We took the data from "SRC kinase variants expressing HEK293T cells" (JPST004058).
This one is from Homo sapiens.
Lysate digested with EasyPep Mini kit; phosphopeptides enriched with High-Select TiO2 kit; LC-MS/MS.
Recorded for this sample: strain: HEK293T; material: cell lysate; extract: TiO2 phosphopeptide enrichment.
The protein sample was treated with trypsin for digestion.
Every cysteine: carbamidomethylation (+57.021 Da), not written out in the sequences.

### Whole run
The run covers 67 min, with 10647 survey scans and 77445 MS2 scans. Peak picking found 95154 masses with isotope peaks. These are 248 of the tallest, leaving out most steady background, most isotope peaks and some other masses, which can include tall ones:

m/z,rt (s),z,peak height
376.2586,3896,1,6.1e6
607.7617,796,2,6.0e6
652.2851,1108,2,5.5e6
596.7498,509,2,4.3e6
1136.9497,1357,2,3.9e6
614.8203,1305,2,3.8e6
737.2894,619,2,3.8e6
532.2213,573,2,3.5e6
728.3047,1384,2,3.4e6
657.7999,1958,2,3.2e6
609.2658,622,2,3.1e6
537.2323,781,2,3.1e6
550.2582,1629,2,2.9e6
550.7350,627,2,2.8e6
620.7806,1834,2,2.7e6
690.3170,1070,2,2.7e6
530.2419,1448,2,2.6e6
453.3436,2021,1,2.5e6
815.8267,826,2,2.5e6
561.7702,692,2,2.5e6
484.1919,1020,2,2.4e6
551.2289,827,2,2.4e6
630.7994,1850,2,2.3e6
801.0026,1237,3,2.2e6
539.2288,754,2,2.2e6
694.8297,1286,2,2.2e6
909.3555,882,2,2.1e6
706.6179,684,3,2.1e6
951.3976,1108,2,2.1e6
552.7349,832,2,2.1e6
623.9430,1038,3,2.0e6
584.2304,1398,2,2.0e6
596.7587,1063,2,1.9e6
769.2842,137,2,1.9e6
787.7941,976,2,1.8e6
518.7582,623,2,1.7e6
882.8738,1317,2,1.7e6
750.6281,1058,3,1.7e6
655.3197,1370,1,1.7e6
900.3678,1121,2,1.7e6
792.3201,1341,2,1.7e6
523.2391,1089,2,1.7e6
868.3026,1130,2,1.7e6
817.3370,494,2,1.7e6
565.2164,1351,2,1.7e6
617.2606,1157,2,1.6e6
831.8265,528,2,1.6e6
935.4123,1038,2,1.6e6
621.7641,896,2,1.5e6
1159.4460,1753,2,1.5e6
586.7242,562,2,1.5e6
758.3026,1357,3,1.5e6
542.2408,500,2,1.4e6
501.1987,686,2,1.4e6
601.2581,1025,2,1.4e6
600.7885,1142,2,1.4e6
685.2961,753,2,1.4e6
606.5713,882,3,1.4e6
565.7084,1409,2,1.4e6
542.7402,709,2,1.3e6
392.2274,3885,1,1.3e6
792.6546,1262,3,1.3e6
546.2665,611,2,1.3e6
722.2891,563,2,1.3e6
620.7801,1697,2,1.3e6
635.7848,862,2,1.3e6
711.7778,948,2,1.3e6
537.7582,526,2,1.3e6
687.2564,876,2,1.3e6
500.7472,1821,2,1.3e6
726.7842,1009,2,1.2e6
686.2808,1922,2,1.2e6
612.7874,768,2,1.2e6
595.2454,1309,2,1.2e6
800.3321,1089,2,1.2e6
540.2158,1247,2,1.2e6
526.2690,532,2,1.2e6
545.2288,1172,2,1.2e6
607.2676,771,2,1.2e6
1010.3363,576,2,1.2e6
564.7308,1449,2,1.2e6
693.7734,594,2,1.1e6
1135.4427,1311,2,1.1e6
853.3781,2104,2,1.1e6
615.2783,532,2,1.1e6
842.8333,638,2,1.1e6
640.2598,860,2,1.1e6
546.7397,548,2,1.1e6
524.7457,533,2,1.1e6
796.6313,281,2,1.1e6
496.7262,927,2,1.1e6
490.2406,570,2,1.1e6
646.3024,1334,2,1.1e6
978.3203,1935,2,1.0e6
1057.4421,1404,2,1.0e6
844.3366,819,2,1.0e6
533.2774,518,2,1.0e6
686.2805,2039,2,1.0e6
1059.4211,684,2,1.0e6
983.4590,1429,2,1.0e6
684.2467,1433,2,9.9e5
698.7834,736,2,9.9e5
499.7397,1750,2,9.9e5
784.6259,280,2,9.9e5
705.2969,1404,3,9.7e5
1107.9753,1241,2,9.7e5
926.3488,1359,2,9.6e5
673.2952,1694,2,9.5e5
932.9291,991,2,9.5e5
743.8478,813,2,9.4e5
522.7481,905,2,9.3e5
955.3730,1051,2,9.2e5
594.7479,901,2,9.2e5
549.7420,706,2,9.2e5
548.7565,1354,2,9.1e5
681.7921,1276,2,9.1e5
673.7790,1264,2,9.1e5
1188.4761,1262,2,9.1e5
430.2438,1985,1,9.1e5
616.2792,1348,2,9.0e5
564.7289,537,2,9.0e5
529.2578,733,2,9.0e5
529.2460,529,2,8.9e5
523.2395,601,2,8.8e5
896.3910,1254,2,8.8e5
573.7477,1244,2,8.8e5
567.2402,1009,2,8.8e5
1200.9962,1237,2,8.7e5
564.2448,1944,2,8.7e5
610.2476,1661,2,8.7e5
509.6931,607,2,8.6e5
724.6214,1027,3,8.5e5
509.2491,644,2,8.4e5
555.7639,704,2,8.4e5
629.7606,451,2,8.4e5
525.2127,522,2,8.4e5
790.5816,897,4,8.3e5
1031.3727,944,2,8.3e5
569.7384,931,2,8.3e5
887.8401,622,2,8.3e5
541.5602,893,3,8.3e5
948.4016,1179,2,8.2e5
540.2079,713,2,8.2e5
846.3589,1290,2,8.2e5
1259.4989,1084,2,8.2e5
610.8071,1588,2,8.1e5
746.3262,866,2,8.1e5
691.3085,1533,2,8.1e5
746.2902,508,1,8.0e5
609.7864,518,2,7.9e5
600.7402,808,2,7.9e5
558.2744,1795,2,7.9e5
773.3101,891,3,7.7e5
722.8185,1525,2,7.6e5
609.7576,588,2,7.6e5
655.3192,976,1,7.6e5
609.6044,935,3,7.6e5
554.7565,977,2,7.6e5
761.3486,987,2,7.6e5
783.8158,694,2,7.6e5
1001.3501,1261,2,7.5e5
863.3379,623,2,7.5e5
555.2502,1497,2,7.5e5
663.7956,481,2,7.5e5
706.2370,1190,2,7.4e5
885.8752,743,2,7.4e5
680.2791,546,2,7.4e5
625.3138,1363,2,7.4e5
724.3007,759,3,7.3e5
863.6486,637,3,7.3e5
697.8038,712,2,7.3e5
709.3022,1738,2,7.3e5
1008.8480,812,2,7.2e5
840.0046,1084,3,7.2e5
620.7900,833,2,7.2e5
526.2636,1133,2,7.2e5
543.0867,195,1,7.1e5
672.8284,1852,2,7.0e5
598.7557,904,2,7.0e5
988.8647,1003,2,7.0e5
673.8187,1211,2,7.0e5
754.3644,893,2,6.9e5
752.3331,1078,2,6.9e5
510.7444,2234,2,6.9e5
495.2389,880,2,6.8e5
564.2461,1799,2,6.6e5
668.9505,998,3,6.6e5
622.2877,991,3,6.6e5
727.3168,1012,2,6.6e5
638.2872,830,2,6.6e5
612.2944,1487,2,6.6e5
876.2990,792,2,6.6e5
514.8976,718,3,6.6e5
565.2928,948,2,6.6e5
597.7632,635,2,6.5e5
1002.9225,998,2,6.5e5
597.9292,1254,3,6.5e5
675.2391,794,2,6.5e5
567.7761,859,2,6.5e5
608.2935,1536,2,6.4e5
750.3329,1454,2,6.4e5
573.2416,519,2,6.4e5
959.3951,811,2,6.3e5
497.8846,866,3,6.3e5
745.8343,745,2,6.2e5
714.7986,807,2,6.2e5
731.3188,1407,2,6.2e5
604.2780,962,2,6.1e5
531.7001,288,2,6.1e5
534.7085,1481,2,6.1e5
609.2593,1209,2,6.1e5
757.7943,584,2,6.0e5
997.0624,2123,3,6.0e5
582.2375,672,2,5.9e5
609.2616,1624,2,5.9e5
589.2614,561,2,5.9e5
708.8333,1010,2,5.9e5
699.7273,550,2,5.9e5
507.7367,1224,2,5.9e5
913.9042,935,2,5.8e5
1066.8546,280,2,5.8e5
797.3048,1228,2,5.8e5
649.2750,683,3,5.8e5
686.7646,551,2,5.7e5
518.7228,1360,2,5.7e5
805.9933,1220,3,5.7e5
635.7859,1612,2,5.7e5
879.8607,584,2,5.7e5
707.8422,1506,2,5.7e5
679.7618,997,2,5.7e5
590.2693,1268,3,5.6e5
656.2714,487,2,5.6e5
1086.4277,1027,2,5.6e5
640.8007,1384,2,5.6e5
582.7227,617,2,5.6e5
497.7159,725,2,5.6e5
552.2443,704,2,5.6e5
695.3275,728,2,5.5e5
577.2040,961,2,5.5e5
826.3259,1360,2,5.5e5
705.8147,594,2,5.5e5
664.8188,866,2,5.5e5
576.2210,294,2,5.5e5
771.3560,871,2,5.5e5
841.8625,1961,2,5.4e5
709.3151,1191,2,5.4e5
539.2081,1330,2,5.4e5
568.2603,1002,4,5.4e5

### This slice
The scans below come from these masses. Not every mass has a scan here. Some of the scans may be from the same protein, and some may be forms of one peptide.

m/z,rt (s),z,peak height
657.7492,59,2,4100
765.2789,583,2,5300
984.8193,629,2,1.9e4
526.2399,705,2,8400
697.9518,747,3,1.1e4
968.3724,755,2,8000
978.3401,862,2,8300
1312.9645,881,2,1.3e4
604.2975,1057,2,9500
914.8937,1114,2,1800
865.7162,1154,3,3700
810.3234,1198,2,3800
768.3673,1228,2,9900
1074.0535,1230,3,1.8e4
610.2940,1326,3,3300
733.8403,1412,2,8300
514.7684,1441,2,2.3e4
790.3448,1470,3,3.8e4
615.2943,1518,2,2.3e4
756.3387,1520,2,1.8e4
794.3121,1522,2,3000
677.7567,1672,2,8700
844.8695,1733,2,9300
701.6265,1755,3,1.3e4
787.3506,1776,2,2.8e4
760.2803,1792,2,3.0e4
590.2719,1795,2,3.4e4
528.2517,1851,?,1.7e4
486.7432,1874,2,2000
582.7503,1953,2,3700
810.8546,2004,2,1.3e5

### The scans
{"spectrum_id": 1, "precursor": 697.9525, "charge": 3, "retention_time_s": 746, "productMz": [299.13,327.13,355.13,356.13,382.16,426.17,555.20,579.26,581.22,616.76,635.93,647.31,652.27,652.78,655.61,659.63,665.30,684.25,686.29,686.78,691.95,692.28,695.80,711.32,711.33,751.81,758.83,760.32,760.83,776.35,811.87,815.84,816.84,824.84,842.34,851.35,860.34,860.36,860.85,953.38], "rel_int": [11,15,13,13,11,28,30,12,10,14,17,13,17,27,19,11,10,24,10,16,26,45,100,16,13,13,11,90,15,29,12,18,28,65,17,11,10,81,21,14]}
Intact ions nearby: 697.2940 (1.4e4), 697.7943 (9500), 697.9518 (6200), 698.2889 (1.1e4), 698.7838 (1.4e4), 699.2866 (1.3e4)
Peak identities: 355.13 [b4-H2O], 426.17 [b5-H2O], 555.20 [b6-H2O], 616.76 [y10^2+], 635.93 [y17^3+], 652.27 [y11^2+], 652.78 [y11^2+ iso1], 684.25 [b7-H2O], 691.95 [precursor-H2O^3+], 692.28 [precursor-H2O^3+ iso1], 695.80 [y12^2+], 711.33 [y13-H3PO4^2+], 760.32 [y13^2+], 815.84 [y14-H2O^2+], 824.84 [y14^2+], 851.35 [y15-H2O^2+], 860.36 [y15^2+], 953.38 [y17^2+]
Proposed peptide: EGGEAEESATDTTS(ph)ETNKR, probability 35% or EGGEAEESATDTTSET(ph)NKR, probability 20% or EGGEAEESATDT(ph)TSETNKR, probability 10% or EGGEAEESATDTT(ph)SETNKR, probability 10%
From: Phosphoprotein associated with glycosphingolipid-enriched microdomains 1 (PAG1, Q9NWQ8), if the peptide is right

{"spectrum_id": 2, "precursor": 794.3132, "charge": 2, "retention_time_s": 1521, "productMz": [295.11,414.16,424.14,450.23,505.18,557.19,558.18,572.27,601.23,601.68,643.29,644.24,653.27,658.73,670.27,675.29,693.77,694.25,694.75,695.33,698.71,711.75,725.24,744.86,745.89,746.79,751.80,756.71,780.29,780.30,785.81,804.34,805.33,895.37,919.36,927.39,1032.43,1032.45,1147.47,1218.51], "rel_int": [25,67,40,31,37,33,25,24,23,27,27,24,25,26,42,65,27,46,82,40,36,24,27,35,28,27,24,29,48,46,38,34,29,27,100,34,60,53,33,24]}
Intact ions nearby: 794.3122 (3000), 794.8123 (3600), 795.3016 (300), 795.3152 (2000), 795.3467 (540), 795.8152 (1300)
Peak identities: 450.23 [y4], 601.23 [y9^2+], 644.24 [b6-NH3], 658.73 [y10^2+], 694.25 [y11^2+], 780.29 [y6], 785.81 [precursor-NH3^2+], 895.37 [b8]
Proposed peptide: SLADCNFSY(ph)TSSR, probability 55% or SLADCNFS(ph)YTSSR, probability 30% or SLADCNFSYTS(ph)SR, probability 5%
From: Rapamycin-insensitive companion of mTOR (RICTOR, Q6R327)

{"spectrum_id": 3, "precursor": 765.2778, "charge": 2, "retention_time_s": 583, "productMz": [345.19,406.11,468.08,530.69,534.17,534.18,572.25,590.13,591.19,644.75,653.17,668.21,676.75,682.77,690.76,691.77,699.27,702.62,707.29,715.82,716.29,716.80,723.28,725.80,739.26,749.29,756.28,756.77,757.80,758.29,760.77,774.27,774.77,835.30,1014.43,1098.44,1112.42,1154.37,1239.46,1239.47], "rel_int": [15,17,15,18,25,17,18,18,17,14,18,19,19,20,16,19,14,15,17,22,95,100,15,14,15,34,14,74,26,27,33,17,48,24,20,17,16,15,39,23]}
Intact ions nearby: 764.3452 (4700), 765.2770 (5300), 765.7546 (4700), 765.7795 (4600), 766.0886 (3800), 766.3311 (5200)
Peak identities: 406.11 [b3], 534.17 [b4], 591.19 [b5], 716.29 [precursor-H3PO4^2+], 756.28 [precursor-H2O^2+], 756.77 [precursor-NH3^2+]
Proposed peptide: T(ph)HSQGGYGS(ph)QGYK, probability 25% or T(ph)HSQGGY(ph)GSQGYK, probability 15% or THS(ph)QGGY(ph)GSQGYK, probability 10% or THS(ph)QGGYGS(ph)QGYK, probability 10%
From: Phenylalanine--tRNA ligase alpha subunit (FARSA, Q9Y285), if the peptide is right

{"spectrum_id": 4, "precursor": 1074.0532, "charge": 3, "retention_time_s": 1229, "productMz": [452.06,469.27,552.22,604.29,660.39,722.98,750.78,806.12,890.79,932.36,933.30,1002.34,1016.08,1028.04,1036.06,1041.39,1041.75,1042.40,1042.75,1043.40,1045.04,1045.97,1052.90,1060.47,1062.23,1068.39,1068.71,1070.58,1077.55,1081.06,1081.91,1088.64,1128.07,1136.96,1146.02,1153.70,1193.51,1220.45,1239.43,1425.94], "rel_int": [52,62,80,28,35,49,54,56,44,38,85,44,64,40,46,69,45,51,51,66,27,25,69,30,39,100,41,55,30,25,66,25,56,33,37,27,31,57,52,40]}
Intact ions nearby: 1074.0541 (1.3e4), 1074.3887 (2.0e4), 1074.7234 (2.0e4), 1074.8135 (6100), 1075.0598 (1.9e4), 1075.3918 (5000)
Peak identities: 469.27 [y4-H2O], 552.22 [b5], 932.36 [y7], 1041.39 [precursor-H3PO4^3+], 1068.39 [precursor-NH3^3+]
Proposed peptide: HNQGDS(ph)DDDVEETHPMDGNDSDY(ph)DPKK, probability 45% or HNQGDS(ph)DDDVEETHPMDGNDS(ph)DYDPKK, probability 5% or HNQGDSDDDVEETHPMDGNDS(ph)DY(ph)DPKK, probability 5%
From: REST corepressor 3 (RCOR3, Q9P2K3), if the peptide is right

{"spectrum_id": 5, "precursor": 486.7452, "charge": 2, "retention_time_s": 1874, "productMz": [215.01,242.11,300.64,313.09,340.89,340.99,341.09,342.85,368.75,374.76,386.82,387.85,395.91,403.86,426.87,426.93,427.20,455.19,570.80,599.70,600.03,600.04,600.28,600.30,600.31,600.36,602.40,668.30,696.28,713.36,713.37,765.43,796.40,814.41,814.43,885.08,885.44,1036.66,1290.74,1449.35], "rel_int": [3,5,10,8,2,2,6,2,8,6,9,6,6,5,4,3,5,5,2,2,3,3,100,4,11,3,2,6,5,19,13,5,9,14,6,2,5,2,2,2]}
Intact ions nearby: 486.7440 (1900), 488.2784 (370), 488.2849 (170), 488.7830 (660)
Peak identities: 242.11 [b3-H2O], 300.64 [y4^2+], 600.28 [y4], 713.37 [y5], 796.40 [y6-H2O], 814.41 [y6], 885.44 [y7]
Proposed peptide: SATLPY(ph)IK, probability 99%
From: Nuclear receptor corepressor 1 (NCOR1, O75376)

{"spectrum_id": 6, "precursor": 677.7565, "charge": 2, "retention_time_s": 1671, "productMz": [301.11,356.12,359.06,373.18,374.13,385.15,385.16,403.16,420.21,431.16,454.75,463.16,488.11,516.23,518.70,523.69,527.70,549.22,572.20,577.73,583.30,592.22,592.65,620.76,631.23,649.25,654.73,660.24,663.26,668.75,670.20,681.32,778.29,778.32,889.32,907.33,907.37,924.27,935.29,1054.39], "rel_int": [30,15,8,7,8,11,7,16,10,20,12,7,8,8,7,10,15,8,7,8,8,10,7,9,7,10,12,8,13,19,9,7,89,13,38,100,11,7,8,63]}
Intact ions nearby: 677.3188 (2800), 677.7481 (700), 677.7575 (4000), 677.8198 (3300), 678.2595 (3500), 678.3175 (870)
Peak identities: 301.11 [b3], 431.16 [b4-NH3], 488.11 [int(EDY(ph))], 518.70 [y7-H2O^2+], 527.70 [y7^2+], 592.22 [y8^2+], 649.25 [y9^2+], 663.26 [y4], 668.75 [precursor-H2O^2+], 778.29 [y5], 889.32 [y6-H2O], 907.33 [y6], 935.29 [b7], 1054.39 [y7]
Proposed peptide: GNEFEDY(ph)CLK, probability 99%
From: Probable ATP-dependent RNA helicase DDX6 (DDX6, P26196)

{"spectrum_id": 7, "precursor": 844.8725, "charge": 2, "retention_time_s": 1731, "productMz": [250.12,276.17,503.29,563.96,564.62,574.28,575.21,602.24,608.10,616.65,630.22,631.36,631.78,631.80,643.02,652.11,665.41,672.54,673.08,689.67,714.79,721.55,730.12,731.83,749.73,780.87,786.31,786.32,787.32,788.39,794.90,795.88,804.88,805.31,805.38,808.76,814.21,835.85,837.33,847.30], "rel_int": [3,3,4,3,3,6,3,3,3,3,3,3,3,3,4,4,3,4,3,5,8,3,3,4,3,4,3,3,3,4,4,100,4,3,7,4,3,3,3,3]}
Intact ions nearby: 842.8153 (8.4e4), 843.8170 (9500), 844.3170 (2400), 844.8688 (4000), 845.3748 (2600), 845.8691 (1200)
Peak identities: 276.17 [y2], 503.29 [y4], 631.36 [y5], 714.79 [y11^2+], 795.88 [precursor-H3PO4^2+], 835.85 [precursor-H2O^2+]
Proposed peptide: LFS(ph)DEDDRQINTR, probability 90%
From: Protein lin-9 homolog (LIN9, Q5TKA1)

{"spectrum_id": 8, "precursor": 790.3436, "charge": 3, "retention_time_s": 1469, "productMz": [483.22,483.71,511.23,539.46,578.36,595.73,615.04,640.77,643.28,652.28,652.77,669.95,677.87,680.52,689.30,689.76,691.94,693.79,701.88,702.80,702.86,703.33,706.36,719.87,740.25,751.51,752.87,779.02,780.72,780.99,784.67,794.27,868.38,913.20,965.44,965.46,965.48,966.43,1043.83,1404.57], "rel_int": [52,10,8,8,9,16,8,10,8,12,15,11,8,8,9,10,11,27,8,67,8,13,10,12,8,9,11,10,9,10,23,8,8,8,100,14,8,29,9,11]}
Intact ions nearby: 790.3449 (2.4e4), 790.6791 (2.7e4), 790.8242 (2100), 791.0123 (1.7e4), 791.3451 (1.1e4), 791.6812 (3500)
Peak identities: 483.22 [y9^2+], 595.73 [b10^2+], 643.28 [b11-H2O^2+], 652.28 [b11^2+], 652.77 [b11^2+ iso1], 693.79 [b12-H2O^2+], 702.80 [b12^2+], 784.67 [precursor-NH3^3+], 868.38 [y8], 965.44 [y9], 1404.57 [b12]
Proposed peptide: DNEEREQSSDLTPSGDVS(ph)PVK, probability 55%
From: Microprocessor complex subunit DGCR8 (DGCR8, Q8WYQ5), if the peptide is right

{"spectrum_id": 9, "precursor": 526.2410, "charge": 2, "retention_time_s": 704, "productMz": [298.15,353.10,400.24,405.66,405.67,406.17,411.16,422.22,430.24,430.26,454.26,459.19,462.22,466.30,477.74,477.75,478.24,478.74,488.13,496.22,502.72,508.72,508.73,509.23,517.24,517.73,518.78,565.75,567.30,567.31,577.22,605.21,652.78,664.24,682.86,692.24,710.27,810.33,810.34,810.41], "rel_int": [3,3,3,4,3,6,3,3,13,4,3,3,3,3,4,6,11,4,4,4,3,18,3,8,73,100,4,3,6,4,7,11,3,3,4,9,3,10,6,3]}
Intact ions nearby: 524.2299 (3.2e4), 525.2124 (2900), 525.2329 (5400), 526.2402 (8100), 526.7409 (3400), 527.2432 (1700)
Peak identities: 405.67 [y6^2+], 430.24 [y4], 462.22 [y7^2+], 517.24 [precursor-H2O^2+], 517.73 [precursor-NH3^2+], 567.30 [y5], 605.21 [b4-NH3], 692.24 [b5-NH3], 810.33 [y6]
Proposed peptide: QLY(ph)HSPAR, probability 98%
From: ELAV-like protein 1 (ELAVL1, Q15717)

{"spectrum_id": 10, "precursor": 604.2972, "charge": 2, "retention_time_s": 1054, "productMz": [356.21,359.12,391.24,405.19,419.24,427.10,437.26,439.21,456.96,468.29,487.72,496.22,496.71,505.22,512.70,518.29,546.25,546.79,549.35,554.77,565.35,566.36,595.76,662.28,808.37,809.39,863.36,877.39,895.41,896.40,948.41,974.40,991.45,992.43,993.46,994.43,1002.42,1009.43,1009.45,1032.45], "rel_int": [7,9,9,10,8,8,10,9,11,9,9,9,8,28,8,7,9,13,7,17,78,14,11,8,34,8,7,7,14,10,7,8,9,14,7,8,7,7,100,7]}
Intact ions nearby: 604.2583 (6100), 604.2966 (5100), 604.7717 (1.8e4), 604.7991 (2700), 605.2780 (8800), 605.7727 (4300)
Peak identities: 419.24 [int(PLAH)], 439.21 [y7-H2O^2+], 468.29 [y4], 496.22 [y8-H2O^2+], 496.71 [y8-NH3^2+], 505.22 [y8^2+], 546.25 [y9-NH3^2+], 554.77 [y9^2+], 565.35 [y5], 808.37 [y6], 877.39 [y7-H2O], 895.41 [y7], 991.45 [y8-H2O], 992.43 [y8-NH3], 1009.45 [y8]
Proposed peptide: VVNSY(ph)PLAHK, probability 99%
From: Probable ATP-dependent RNA helicase DDX20 (DDX20, Q9UHI6)

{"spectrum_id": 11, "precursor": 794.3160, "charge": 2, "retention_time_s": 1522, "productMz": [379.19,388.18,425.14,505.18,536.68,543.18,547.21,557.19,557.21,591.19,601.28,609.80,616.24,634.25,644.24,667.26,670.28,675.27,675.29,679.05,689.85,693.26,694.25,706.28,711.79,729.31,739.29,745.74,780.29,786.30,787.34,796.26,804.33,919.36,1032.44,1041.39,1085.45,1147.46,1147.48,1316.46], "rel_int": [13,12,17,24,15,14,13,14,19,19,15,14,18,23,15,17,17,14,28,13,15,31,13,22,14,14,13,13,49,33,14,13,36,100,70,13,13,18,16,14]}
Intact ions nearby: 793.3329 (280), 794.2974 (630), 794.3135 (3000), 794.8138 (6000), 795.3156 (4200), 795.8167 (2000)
Peak identities: 547.21 [b5], 644.24 [b6-NH3], 693.26 [y5], 694.25 [y11^2+], 780.29 [y6], 1041.39 [y8], 1316.46 [y10]
Proposed peptide: SLADCNFSY(ph)TSSR, probability 75% or SLADCNFSYTS(ph)SR, probability 5%
From: Rapamycin-insensitive companion of mTOR (RICTOR, Q6R327)

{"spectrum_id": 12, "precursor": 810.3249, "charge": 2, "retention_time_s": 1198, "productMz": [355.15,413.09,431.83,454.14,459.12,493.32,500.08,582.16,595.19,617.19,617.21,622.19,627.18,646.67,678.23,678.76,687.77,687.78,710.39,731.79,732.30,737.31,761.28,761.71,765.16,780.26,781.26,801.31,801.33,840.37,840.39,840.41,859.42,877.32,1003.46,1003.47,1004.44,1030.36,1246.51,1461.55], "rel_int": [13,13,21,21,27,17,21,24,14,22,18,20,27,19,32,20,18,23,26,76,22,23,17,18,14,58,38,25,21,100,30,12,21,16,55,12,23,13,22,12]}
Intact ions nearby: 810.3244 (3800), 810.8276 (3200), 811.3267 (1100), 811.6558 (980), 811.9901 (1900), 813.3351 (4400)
Peak identities: 617.19 [b5], 678.76 [y11-H2O^2+], 687.77 [y11^2+], 780.26 [b6], 801.31 [precursor-H2O^2+], 840.39 [y8], 877.32 [b7], 1003.46 [y9], 1461.55 [y12]
Proposed peptide: GTSQY(ph)YPSYSGSSR, probability 90%
From: Isoform E47 of Transcription factor E2-alpha (TCF3, P15923-2) (or a close relative)

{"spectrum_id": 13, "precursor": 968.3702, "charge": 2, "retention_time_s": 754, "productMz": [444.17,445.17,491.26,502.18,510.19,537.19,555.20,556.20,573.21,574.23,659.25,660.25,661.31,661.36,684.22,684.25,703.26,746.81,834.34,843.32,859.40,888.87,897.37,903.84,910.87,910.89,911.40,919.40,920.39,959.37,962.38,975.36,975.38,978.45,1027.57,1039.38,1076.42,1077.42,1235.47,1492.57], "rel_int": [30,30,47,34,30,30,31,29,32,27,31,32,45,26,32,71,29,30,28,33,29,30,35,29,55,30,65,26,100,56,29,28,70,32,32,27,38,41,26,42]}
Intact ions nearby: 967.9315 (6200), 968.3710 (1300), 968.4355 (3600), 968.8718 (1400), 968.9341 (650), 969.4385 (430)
Peak identities: 444.17 [b5], 555.20 [b6-H2O], 573.21 [b6], 574.23 [y10^2+], 661.31 [y6-H3PO4], 684.25 [b7-H2O], 843.32 [y7-NH3], 903.84 [y17^2+], 919.40 [precursor-H3PO4^2+], 959.37 [precursor-H2O^2+], 975.36 [y8], 978.45 [y9-H3PO4], 1076.42 [b11], 1077.42 [b11 iso1], 1492.57 [y13]
Proposed peptide: EGGEAEESATDTTS(ph)ETNK, probability 50% or EGGEAEESATDTTSET(ph)NK, probability 20% or EGGEAEESATDTT(ph)SETNK, probability 15%
From: Phosphoprotein associated with glycosphingolipid-enriched microdomains 1 (PAG1, Q9NWQ8)

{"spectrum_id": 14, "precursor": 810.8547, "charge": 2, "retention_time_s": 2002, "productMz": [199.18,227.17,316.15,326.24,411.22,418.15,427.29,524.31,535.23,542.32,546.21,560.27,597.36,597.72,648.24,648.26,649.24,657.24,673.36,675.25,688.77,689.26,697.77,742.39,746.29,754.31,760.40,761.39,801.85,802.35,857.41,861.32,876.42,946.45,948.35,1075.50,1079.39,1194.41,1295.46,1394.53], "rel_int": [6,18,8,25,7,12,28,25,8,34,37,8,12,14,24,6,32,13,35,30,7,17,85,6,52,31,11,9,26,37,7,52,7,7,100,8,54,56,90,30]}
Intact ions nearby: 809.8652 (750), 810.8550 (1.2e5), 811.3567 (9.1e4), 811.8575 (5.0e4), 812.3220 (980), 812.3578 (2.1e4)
Peak identities: 227.17 [b2], 316.15 [int(VTD)], 326.24 [b3], 418.15 [y2], 427.29 [b4], 524.31 [b5-H2O], 542.32 [b5], 546.21 [y3], 597.72 [y9^2+], 648.24 [y10^2+], 657.24 [y4-H2O], 673.36 [b6], 675.25 [y4], 688.77 [y11-H2O^2+], 689.26 [y11-NH3^2+], 697.77 [y11^2+], 742.39 [b7-H2O], 746.29 [y5], 754.31 [y12^2+], 760.40 [b7], 801.85 [precursor-H2O^2+], 802.35 [precursor-NH3^2+], 857.41 [b8-H2O], 861.32 [y6], 946.45 [b9], 948.35 [y7], 1075.50 [b10], 1079.39 [y8], 1194.41 [y9], 1295.46 [y10], 1394.53 [y11]
Proposed peptide: LLVTDMSDAEQY(ph)R, probability 99%
From: Histone acetyltransferase type B catalytic subunit (HAT1, O14929)

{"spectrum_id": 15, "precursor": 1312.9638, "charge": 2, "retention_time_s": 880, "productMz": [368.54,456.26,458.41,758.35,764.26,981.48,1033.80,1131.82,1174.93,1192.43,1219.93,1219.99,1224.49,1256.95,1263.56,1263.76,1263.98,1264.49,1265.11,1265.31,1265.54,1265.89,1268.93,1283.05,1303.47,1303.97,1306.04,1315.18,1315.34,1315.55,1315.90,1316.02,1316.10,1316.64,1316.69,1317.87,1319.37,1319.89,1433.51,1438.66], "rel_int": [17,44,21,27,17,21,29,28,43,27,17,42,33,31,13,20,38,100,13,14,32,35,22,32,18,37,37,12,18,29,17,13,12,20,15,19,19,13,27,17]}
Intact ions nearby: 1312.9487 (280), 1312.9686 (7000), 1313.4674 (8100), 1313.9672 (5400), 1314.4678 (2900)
Peak identities: 456.26 [b4], 764.26 [y6], 1174.93 [b20^2+], 1192.43 [y10], 1219.93 [y20^2+], 1263.98 [precursor-H3PO4^2+], 1264.49 [precursor-H3PO4^2+ iso1], 1268.93 [y21-NH3^2+], 1303.97 [precursor-H2O^2+], 1433.51 [b12]
Proposed peptide: ADRLEGDRS(ph)EGS(ph)GQENENEDEE, probability 60%
From: DDB1- and CUL4-associated factor 6 (DCAF6, Q58WW2), if the peptide is right

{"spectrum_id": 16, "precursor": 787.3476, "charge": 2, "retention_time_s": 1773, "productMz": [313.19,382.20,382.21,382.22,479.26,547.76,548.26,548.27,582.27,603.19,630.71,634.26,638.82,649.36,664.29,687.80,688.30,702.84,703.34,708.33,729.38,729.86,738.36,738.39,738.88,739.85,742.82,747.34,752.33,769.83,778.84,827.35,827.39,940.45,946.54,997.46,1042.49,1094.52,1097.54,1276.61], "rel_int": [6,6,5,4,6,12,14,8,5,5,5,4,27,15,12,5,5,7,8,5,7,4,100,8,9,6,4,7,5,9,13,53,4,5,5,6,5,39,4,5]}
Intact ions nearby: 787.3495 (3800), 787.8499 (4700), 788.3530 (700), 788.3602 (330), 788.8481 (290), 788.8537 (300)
Peak identities: 313.19 [b3], 382.20 [b4-H3PO4], 479.26 [b5-H3PO4], 547.76 [y10^2+], 548.26 [y10^2+ iso1], 582.27 [y11-H3PO4^2+], 634.26 [b6], 638.82 [y12-H3PO4^2+], 649.36 [b7-H3PO4], 664.29 [y6], 687.80 [y12^2+], 688.30 [y12^2+ iso1], 702.84 [y13-H3PO4^2+], 703.34 [y13-H3PO4^2+ iso1], 738.36 [precursor-H3PO4^2+], 742.82 [y13-H2O^2+], 747.34 [b7], 778.84 [precursor-NH3^2+], 827.35 [y7], 940.45 [y8], 997.46 [y9], 1042.49 [b10-H3PO4], 1094.52 [y10], 1276.61 [y12-H3PO4]
Proposed peptide: AQLS(ph)PGIYDDTSAR, probability 99%
From: Nuclear receptor corepressor 1 (NCOR1, O75376)

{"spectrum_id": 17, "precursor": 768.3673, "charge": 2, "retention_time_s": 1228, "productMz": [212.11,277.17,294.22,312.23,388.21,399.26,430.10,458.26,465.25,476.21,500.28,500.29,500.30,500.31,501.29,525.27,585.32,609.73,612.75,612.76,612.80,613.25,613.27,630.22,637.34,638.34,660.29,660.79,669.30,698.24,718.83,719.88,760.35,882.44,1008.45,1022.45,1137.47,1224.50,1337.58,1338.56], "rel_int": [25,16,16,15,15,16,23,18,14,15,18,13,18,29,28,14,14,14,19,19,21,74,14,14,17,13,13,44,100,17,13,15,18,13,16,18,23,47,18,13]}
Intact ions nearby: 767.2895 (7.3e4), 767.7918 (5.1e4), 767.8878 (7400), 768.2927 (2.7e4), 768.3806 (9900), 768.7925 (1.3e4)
Peak identities: 294.22 [b3-H2O], 312.23 [b3], 399.26 [b4], 430.10 [int(DAY(ph))], 476.21 [y7^2+], 500.29 [y4], 585.32 [b6], 612.75 [y10^2+], 637.34 [y5], 660.29 [y11-H2O^2+], 660.79 [y11-NH3^2+], 669.30 [y11^2+], 718.83 [y12^2+], 1022.45 [y8], 1137.47 [y9], 1224.50 [y10], 1337.58 [y11]
Proposed peptide: VVLSDAY(ph)AHPQQK, probability 99%
From: Tumor necrosis factor receptor type 1-associated DEATH domain protein (TRADD, Q15628)

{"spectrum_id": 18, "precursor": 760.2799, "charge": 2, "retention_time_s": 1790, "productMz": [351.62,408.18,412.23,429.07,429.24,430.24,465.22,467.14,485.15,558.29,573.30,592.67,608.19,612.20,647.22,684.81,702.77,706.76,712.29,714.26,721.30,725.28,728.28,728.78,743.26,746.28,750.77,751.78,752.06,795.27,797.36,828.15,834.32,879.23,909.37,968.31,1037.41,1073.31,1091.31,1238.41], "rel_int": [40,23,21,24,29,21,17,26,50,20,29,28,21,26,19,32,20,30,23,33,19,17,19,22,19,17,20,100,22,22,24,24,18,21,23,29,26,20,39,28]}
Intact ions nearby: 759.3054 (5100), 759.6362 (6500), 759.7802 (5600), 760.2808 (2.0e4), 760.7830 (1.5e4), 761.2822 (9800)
Peak identities: none made
Proposed peptide: unidentified

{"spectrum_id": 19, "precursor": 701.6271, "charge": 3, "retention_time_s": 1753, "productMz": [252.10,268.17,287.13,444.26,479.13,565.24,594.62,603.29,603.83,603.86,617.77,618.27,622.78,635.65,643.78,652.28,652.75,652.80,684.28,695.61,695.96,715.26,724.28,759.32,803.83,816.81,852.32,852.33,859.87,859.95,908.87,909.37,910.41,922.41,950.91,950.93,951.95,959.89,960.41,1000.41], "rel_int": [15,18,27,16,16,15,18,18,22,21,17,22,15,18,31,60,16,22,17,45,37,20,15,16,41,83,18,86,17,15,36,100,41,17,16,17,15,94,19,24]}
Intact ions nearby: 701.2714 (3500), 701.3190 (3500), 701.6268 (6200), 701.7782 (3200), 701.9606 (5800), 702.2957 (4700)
Peak identities: 287.13 [b3], 479.13 [int(SHSS(ph))], 695.61 [precursor-H2O^3+], 695.96 [precursor-NH3^3+], 715.26 [y12-NH3^2+], 816.81 [y13^2+], 852.33 [y14^2+], 859.87 [y15-H3PO4^2+], 908.87 [y15^2+], 910.41 [y16-H3PO4^2+], 922.41 [y8-H3PO4]
Proposed peptide: NATLAWDSSHSS(ph)IQNS(ph)PK, probability 45% or NATLAWDSSHS(ph)SIQNS(ph)PK, probability 20% or NATLAWDSS(ph)HSSIQNS(ph)PK, probability 10% or NATLAWDS(ph)SHSSIQNS(ph)PK, probability 10%
From: ATP-binding cassette sub-family C member 5 (ABCC5, O15440)

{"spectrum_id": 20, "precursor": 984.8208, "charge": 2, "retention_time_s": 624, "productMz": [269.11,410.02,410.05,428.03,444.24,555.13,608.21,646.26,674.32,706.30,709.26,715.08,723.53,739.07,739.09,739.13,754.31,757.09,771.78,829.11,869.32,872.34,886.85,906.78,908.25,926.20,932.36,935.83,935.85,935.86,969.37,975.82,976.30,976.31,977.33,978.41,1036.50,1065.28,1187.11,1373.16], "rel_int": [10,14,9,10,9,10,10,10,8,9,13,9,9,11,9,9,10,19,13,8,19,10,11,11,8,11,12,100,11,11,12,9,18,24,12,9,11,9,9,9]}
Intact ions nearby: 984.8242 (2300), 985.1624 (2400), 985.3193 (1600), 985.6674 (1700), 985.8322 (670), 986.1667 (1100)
Peak identities: 444.24 [y4], 608.21 [b5-H3PO4], 935.83 [precursor-H3PO4^2+], 975.82 [precursor-H2O^2+], 976.30 [precursor-NH3^2+], 1065.28 [b8]
Proposed peptide: KQDS(ph)S(ph)DEDDDDDEAPK, probability 60%
From: Chromodomain-helicase-DNA-binding protein 2 (CHD2, O14647), if the peptide is right

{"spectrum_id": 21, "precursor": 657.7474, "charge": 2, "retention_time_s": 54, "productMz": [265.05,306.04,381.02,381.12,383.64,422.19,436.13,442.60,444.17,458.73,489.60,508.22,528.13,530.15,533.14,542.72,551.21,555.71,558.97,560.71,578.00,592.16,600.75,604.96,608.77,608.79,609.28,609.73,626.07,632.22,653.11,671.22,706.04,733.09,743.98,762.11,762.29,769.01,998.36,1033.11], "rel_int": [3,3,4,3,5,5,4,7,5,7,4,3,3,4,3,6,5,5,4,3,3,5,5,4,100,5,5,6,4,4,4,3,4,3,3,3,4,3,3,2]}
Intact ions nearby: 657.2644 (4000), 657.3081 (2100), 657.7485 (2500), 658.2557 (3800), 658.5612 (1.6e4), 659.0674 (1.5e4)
Peak identities: 551.21 [y4], 608.77 [precursor-H3PO4^2+]
Proposed peptide: TFANYS(ph)TCDR, probability 20% or TFANY(ph)STCDR, probability 10%
From: NAD(+) hydrolase SARM1 (SARM1, Q6SZW1), if the peptide is right

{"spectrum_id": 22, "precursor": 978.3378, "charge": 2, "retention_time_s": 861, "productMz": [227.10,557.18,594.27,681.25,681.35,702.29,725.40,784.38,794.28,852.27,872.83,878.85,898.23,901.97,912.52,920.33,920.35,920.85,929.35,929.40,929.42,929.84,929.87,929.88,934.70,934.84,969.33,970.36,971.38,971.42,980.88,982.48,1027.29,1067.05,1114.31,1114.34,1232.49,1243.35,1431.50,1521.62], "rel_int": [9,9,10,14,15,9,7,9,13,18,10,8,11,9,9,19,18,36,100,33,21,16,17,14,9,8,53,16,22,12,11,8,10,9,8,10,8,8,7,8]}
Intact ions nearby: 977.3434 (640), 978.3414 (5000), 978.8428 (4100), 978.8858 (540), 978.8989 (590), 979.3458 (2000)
Peak identities: 557.18 [y4], 594.27 [b7-H2O], 898.23 [y7], 929.35 [precursor-H3PO4^2+], 929.40 [b10], 969.33 [precursor-H2O^2+], 1027.29 [y8], 1114.31 [y9], 1232.49 [b13], 1243.35 [y10]
Proposed peptide: GGHSSVSTESESSS(ph)FHS(ph)S, probability 40% or GGHSSVSTESES(ph)SSFHS(ph)S, probability 25% or GGHSSVSTESESS(ph)SFHS(ph)S, probability 15%
From: C-X-C chemokine receptor type 4 (CXCR4, P61073), if the peptide is right

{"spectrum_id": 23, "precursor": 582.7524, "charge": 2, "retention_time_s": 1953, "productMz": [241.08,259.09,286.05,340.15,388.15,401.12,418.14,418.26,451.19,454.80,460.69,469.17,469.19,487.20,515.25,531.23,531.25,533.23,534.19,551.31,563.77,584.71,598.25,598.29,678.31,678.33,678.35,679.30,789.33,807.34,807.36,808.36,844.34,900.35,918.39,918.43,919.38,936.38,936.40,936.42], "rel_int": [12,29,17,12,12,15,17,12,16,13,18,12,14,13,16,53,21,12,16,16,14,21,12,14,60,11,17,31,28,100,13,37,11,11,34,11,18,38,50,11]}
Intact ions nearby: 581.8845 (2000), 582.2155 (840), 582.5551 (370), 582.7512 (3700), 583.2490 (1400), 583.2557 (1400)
Peak identities: 340.15 [b3-H2O], 401.12 [y2-NH3], 418.14 [y2], 469.19 [b4-H2O], 487.20 [b4], 531.23 [y3], 678.31 [y4], 789.33 [y5-H2O], 807.34 [y5], 918.39 [y6-H2O], 919.38 [y6-NH3], 936.38 [y6]
Proposed peptide: EVEEFLY(ph)R, probability 99%
From: Mesoderm induction early response protein 2 (MIER2, Q8N344)

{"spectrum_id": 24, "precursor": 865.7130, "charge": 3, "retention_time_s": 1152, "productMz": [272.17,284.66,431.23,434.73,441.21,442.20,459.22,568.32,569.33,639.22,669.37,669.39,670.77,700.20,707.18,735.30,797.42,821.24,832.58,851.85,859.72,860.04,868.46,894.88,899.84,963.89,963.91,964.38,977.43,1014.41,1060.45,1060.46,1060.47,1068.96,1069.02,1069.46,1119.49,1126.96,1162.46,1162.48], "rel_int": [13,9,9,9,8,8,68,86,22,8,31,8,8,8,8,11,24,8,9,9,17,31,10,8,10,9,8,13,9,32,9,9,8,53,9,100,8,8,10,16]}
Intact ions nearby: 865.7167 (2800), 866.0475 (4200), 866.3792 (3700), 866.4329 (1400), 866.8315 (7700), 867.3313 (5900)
Peak identities: 272.17 [y2], 284.66 [y5^2+], 431.23 [a5], 434.73 [y8^2+], 441.21 [b5-H2O], 442.20 [b5-NH3], 459.22 [b5], 568.32 [y5], 669.37 [y6], 670.77 [b13^2+], 735.30 [b14^2+], 797.42 [y7], 859.72 [precursor-H2O^3+], 860.04 [precursor-NH3^3+], 868.46 [y8], 963.89 [b18^2+], 964.38 [b18^2+ iso1], 1014.41 [b19^2+], 1060.45 [y19-NH3^2+], 1068.96 [y19^2+], 1069.46 [y19^2+ iso1], 1126.96 [b21^2+], 1162.48 [b22^2+]
Proposed peptide: SASNVPSGKS(ph)TDEEEEAQTPQAPR, probability 45% or SASNVPSGKST(ph)DEEEEAQTPQAPR, probability 20% or SASNVPS(ph)GKSTDEEEEAQTPQAPR, probability 20%
From: REST corepressor 3 (RCOR3, Q9P2K3)

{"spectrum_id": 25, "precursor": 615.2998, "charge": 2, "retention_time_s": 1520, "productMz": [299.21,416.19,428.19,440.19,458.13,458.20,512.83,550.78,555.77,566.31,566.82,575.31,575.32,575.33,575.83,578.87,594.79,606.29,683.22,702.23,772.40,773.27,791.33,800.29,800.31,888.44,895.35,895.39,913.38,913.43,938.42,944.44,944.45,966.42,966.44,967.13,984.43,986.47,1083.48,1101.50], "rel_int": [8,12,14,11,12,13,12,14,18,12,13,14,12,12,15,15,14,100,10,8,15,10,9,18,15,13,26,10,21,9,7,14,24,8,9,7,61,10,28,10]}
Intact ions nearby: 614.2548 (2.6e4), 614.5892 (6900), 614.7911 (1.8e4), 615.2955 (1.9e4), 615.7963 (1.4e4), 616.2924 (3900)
Peak identities: 440.19 [b4-H2O], 458.13 [int(DY(ph)V)], 458.20 [b4], 550.78 [y9^2+], 566.31 [precursor-H3PO4^2+], 566.82 [precursor-H3PO4^2+ iso1], 606.29 [precursor-H2O^2+], 683.22 [b5-H2O], 772.40 [y6], 800.29 [b6], 895.35 [b7-H2O], 913.38 [b7], 944.45 [y8], 966.42 [b8-H2O], 984.43 [b8], 1083.48 [b9]
Proposed peptide: ERGDY(ph)VLAVK, probability 99%
From: Filamin-B (FLNB, O75369)

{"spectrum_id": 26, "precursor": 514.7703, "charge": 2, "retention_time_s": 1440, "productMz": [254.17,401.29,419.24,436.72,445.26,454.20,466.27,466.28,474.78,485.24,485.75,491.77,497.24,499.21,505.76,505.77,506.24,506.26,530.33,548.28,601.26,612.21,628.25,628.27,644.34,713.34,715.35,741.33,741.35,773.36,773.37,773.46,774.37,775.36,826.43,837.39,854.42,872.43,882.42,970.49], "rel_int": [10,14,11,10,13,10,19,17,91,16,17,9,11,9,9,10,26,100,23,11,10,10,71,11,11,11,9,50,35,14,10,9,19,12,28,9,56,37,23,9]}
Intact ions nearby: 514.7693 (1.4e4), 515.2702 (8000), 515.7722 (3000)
Peak identities: 401.29 [y3], 436.72 [y6^2+], 499.21 [b3], 505.76 [precursor-H2O^2+], 506.26 [precursor-NH3^2+], 530.33 [y4], 628.25 [b4], 713.34 [a5], 741.33 [b5], 773.36 [y5], 826.43 [a6], 837.39 [b6-NH3], 854.42 [b6], 872.43 [y6]
Proposed peptide: RVY(ph)EILR, probability 99%
From: Histone acetyltransferase type B catalytic subunit (HAT1, O14929)

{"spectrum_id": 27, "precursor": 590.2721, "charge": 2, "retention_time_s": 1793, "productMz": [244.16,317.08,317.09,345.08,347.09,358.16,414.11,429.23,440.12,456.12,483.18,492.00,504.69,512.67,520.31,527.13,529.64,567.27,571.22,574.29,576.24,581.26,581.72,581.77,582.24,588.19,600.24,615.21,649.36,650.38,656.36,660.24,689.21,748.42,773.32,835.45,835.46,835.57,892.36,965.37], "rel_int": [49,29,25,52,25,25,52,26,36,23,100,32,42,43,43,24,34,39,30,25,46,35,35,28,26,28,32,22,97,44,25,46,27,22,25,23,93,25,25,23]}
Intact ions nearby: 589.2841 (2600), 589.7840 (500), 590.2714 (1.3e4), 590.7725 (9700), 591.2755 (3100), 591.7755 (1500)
Peak identities: 244.16 [y2], 317.09 [a2], 345.08 [b2], 414.11 [b3-H2O], 520.31 [y4], 581.26 [precursor-H2O^2+], 649.36 [y5], 660.24 [b5], 748.42 [y6], 835.46 [y7]
Proposed peptide: TY(ph)SVEYLPK, probability 99%
From: Filamin-B (FLNB, O75369)

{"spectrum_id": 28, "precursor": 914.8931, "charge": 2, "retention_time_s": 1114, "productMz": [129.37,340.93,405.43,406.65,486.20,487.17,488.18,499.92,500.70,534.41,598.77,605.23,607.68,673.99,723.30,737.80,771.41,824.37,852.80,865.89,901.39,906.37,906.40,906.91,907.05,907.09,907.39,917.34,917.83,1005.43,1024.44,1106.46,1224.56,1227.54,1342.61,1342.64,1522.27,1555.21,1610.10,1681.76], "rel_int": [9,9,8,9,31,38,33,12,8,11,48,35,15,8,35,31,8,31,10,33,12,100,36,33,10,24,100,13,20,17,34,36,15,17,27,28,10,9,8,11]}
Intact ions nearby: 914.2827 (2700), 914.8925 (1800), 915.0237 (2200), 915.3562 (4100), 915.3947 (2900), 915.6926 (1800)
Peak identities: 487.17 [b4], 605.23 [y4], 723.30 [b6], 824.37 [b7], 865.89 [precursor-H3PO4^2+], 906.37 [precursor-NH3^2+], 1005.43 [y8], 1024.44 [b9], 1106.46 [y9], 1224.56 [b11], 1342.61 [y11]
Proposed peptide: NQEDVHTAESISY(ph)QK, probability 90%
From: Centlein (CNTLN, Q9NXG0)

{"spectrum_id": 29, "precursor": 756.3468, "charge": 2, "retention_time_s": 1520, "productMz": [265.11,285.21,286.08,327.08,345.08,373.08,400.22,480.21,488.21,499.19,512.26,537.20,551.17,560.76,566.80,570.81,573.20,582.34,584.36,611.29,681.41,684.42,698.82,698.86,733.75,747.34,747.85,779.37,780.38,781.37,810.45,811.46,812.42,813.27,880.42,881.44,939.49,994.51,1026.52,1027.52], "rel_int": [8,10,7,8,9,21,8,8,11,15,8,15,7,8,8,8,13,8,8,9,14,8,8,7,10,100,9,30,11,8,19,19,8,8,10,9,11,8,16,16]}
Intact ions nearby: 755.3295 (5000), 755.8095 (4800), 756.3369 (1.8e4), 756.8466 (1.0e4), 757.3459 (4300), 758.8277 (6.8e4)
Peak identities: 373.08 [b2], 573.20 [b4], 582.34 [y5], 681.41 [y6], 747.34 [precursor-H2O^2+], 810.45 [y7], 811.46 [y7 iso1], 813.27 [b6-H2O], 939.49 [y8], 1026.52 [y9], 1027.52 [y9 iso1]
Proposed peptide: EY(ph)LSEEVQAVHK, probability 99%
From: Ubiquitin carboxyl-terminal hydrolase 39 (USP39, Q53GS9)

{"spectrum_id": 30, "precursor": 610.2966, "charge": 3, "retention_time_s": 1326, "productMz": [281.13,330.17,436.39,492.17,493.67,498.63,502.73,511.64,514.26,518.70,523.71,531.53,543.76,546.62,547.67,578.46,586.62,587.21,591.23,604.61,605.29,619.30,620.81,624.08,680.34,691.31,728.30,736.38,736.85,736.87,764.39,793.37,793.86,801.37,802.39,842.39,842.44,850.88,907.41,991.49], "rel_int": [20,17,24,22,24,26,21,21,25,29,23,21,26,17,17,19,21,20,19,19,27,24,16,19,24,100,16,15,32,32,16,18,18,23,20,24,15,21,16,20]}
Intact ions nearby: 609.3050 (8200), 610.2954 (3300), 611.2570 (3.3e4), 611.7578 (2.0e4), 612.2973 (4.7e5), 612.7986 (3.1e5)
Peak identities: 586.62 [y15^3+], 604.61 [precursor-NH3^3+], 691.31 [y5], 736.85 [y12^2+], 801.37 [y13^2+], 842.39 [y14-NH3^2+], 991.49 [b10]
Proposed peptide: AGVENGKPTHFTVY(ph)TK, probability 85%
From: Filamin-B (FLNB, O75369)

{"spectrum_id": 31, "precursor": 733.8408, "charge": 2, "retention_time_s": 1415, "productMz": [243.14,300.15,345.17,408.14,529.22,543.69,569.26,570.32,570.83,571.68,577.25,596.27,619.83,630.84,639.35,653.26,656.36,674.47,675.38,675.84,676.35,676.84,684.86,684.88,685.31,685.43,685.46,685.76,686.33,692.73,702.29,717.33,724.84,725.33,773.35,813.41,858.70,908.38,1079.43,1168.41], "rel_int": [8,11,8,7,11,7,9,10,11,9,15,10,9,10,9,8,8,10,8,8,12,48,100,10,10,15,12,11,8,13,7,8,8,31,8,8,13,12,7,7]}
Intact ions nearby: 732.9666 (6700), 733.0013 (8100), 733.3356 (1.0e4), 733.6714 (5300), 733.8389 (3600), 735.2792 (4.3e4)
Peak identities: 570.32 [y10^2+], 684.86 [precursor-H3PO4^2+], 685.43 [y6], 724.84 [precursor-H2O^2+], 725.33 [precursor-NH3^2+], 1079.43 [b9]
Proposed peptide: CS(ph)PDNKPSLQIK, probability 90%
From: DNA endonuclease RBBP8 (RBBP8, Q99708)

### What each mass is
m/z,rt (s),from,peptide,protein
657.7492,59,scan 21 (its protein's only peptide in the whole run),TFANYS(ph)TCDR (only a guess),"SARM1, if the peptide is right (rests on one peptide)"
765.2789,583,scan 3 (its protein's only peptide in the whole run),T(ph)HSQGGYGS(ph)QGYK (only a guess),"FARSA, if the peptide is right (rests on one peptide)"
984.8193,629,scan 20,KQDS(ph)S(ph)DEDDDDDEAPK (uncertain),"CHD2, if the peptide is right"
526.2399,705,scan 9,QLY(ph)HSPAR,ELAVL1
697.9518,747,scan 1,EGGEAEESATDTTS(ph)ETNKR (only a guess),"PAG1, if the peptide is right"
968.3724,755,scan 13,EGGEAEESATDTTS(ph)ETNK (site uncertain),PAG1
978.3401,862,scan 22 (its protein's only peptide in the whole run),GGHSSVSTESESSS(ph)FHS(ph)S (only a guess),"CXCR4, if the peptide is right (rests on one peptide)"
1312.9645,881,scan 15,ADRLEGDRS(ph)EGS(ph)GQENENEDEE (uncertain),"DCAF6, if the peptide is right"
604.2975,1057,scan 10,VVNSY(ph)PLAHK,DDX20
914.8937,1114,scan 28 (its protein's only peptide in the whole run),NQEDVHTAESISY(ph)QK,CNTLN (rests on one peptide)
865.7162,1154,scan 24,SASNVPSGKS(ph)TDEEEEAQTPQAPR (site uncertain),RCOR3
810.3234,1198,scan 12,GTSQY(ph)YPSYSGSSR,TCF3 (or a close relative)
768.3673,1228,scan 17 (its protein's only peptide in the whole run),VVLSDAY(ph)AHPQQK,TRADD (rests on one peptide)
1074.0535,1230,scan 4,HNQGDS(ph)DDDVEETHPMDGNDSDY(ph)DPKK (only a guess),"RCOR3, if the peptide is right"
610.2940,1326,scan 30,AGVENGKPTHFTVY(ph)TK,FLNB
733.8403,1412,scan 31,CS(ph)PDNKPSLQIK,RBBP8
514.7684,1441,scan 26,RVY(ph)EILR,HAT1
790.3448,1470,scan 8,DNEEREQSSDLTPSGDVS(ph)PVK (uncertain),"DGCR8, if the peptide is right"
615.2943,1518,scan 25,ERGDY(ph)VLAVK,FLNB
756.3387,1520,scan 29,EY(ph)LSEEVQAVHK,USP39
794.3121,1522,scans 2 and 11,SLADCNFSY(ph)TSSR (site uncertain),RICTOR
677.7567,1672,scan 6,GNEFEDY(ph)CLK,DDX6
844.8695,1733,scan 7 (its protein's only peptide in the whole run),LFS(ph)DEDDRQINTR,LIN9 (rests on one peptide)
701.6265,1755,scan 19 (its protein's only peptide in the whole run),NATLAWDSSHSS(ph)IQNS(ph)PK (site uncertain),ABCC5 (rests on one peptide)
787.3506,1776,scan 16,AQLS(ph)PGIYDDTSAR,NCOR1
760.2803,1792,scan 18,not assigned,-
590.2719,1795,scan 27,TY(ph)SVEYLPK,FLNB
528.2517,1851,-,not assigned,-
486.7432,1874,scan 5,SATLPY(ph)IK,NCOR1
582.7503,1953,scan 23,EVEEFLY(ph)R,MIER2
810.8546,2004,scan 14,LLVTDMSDAEQY(ph)R,HAT1

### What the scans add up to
- Scans 5 and 16: 2 peptides of Nuclear receptor corepressor 1 (NCOR1, O75376). These scans cover residues 1099-1106 and 1469-1482 of its 2440 residues.
- Scans 14 and 26: 2 peptides of Histone acetyltransferase type B catalytic subunit (HAT1, O14929). These scans cover residues 330-349 of its 419 residues.
- Scans 25, 27 and 30: 3 peptides of Filamin-B (FLNB, O75369). These scans cover residues 314-322, 858-873 and 2577-2586 of its 2602 residues.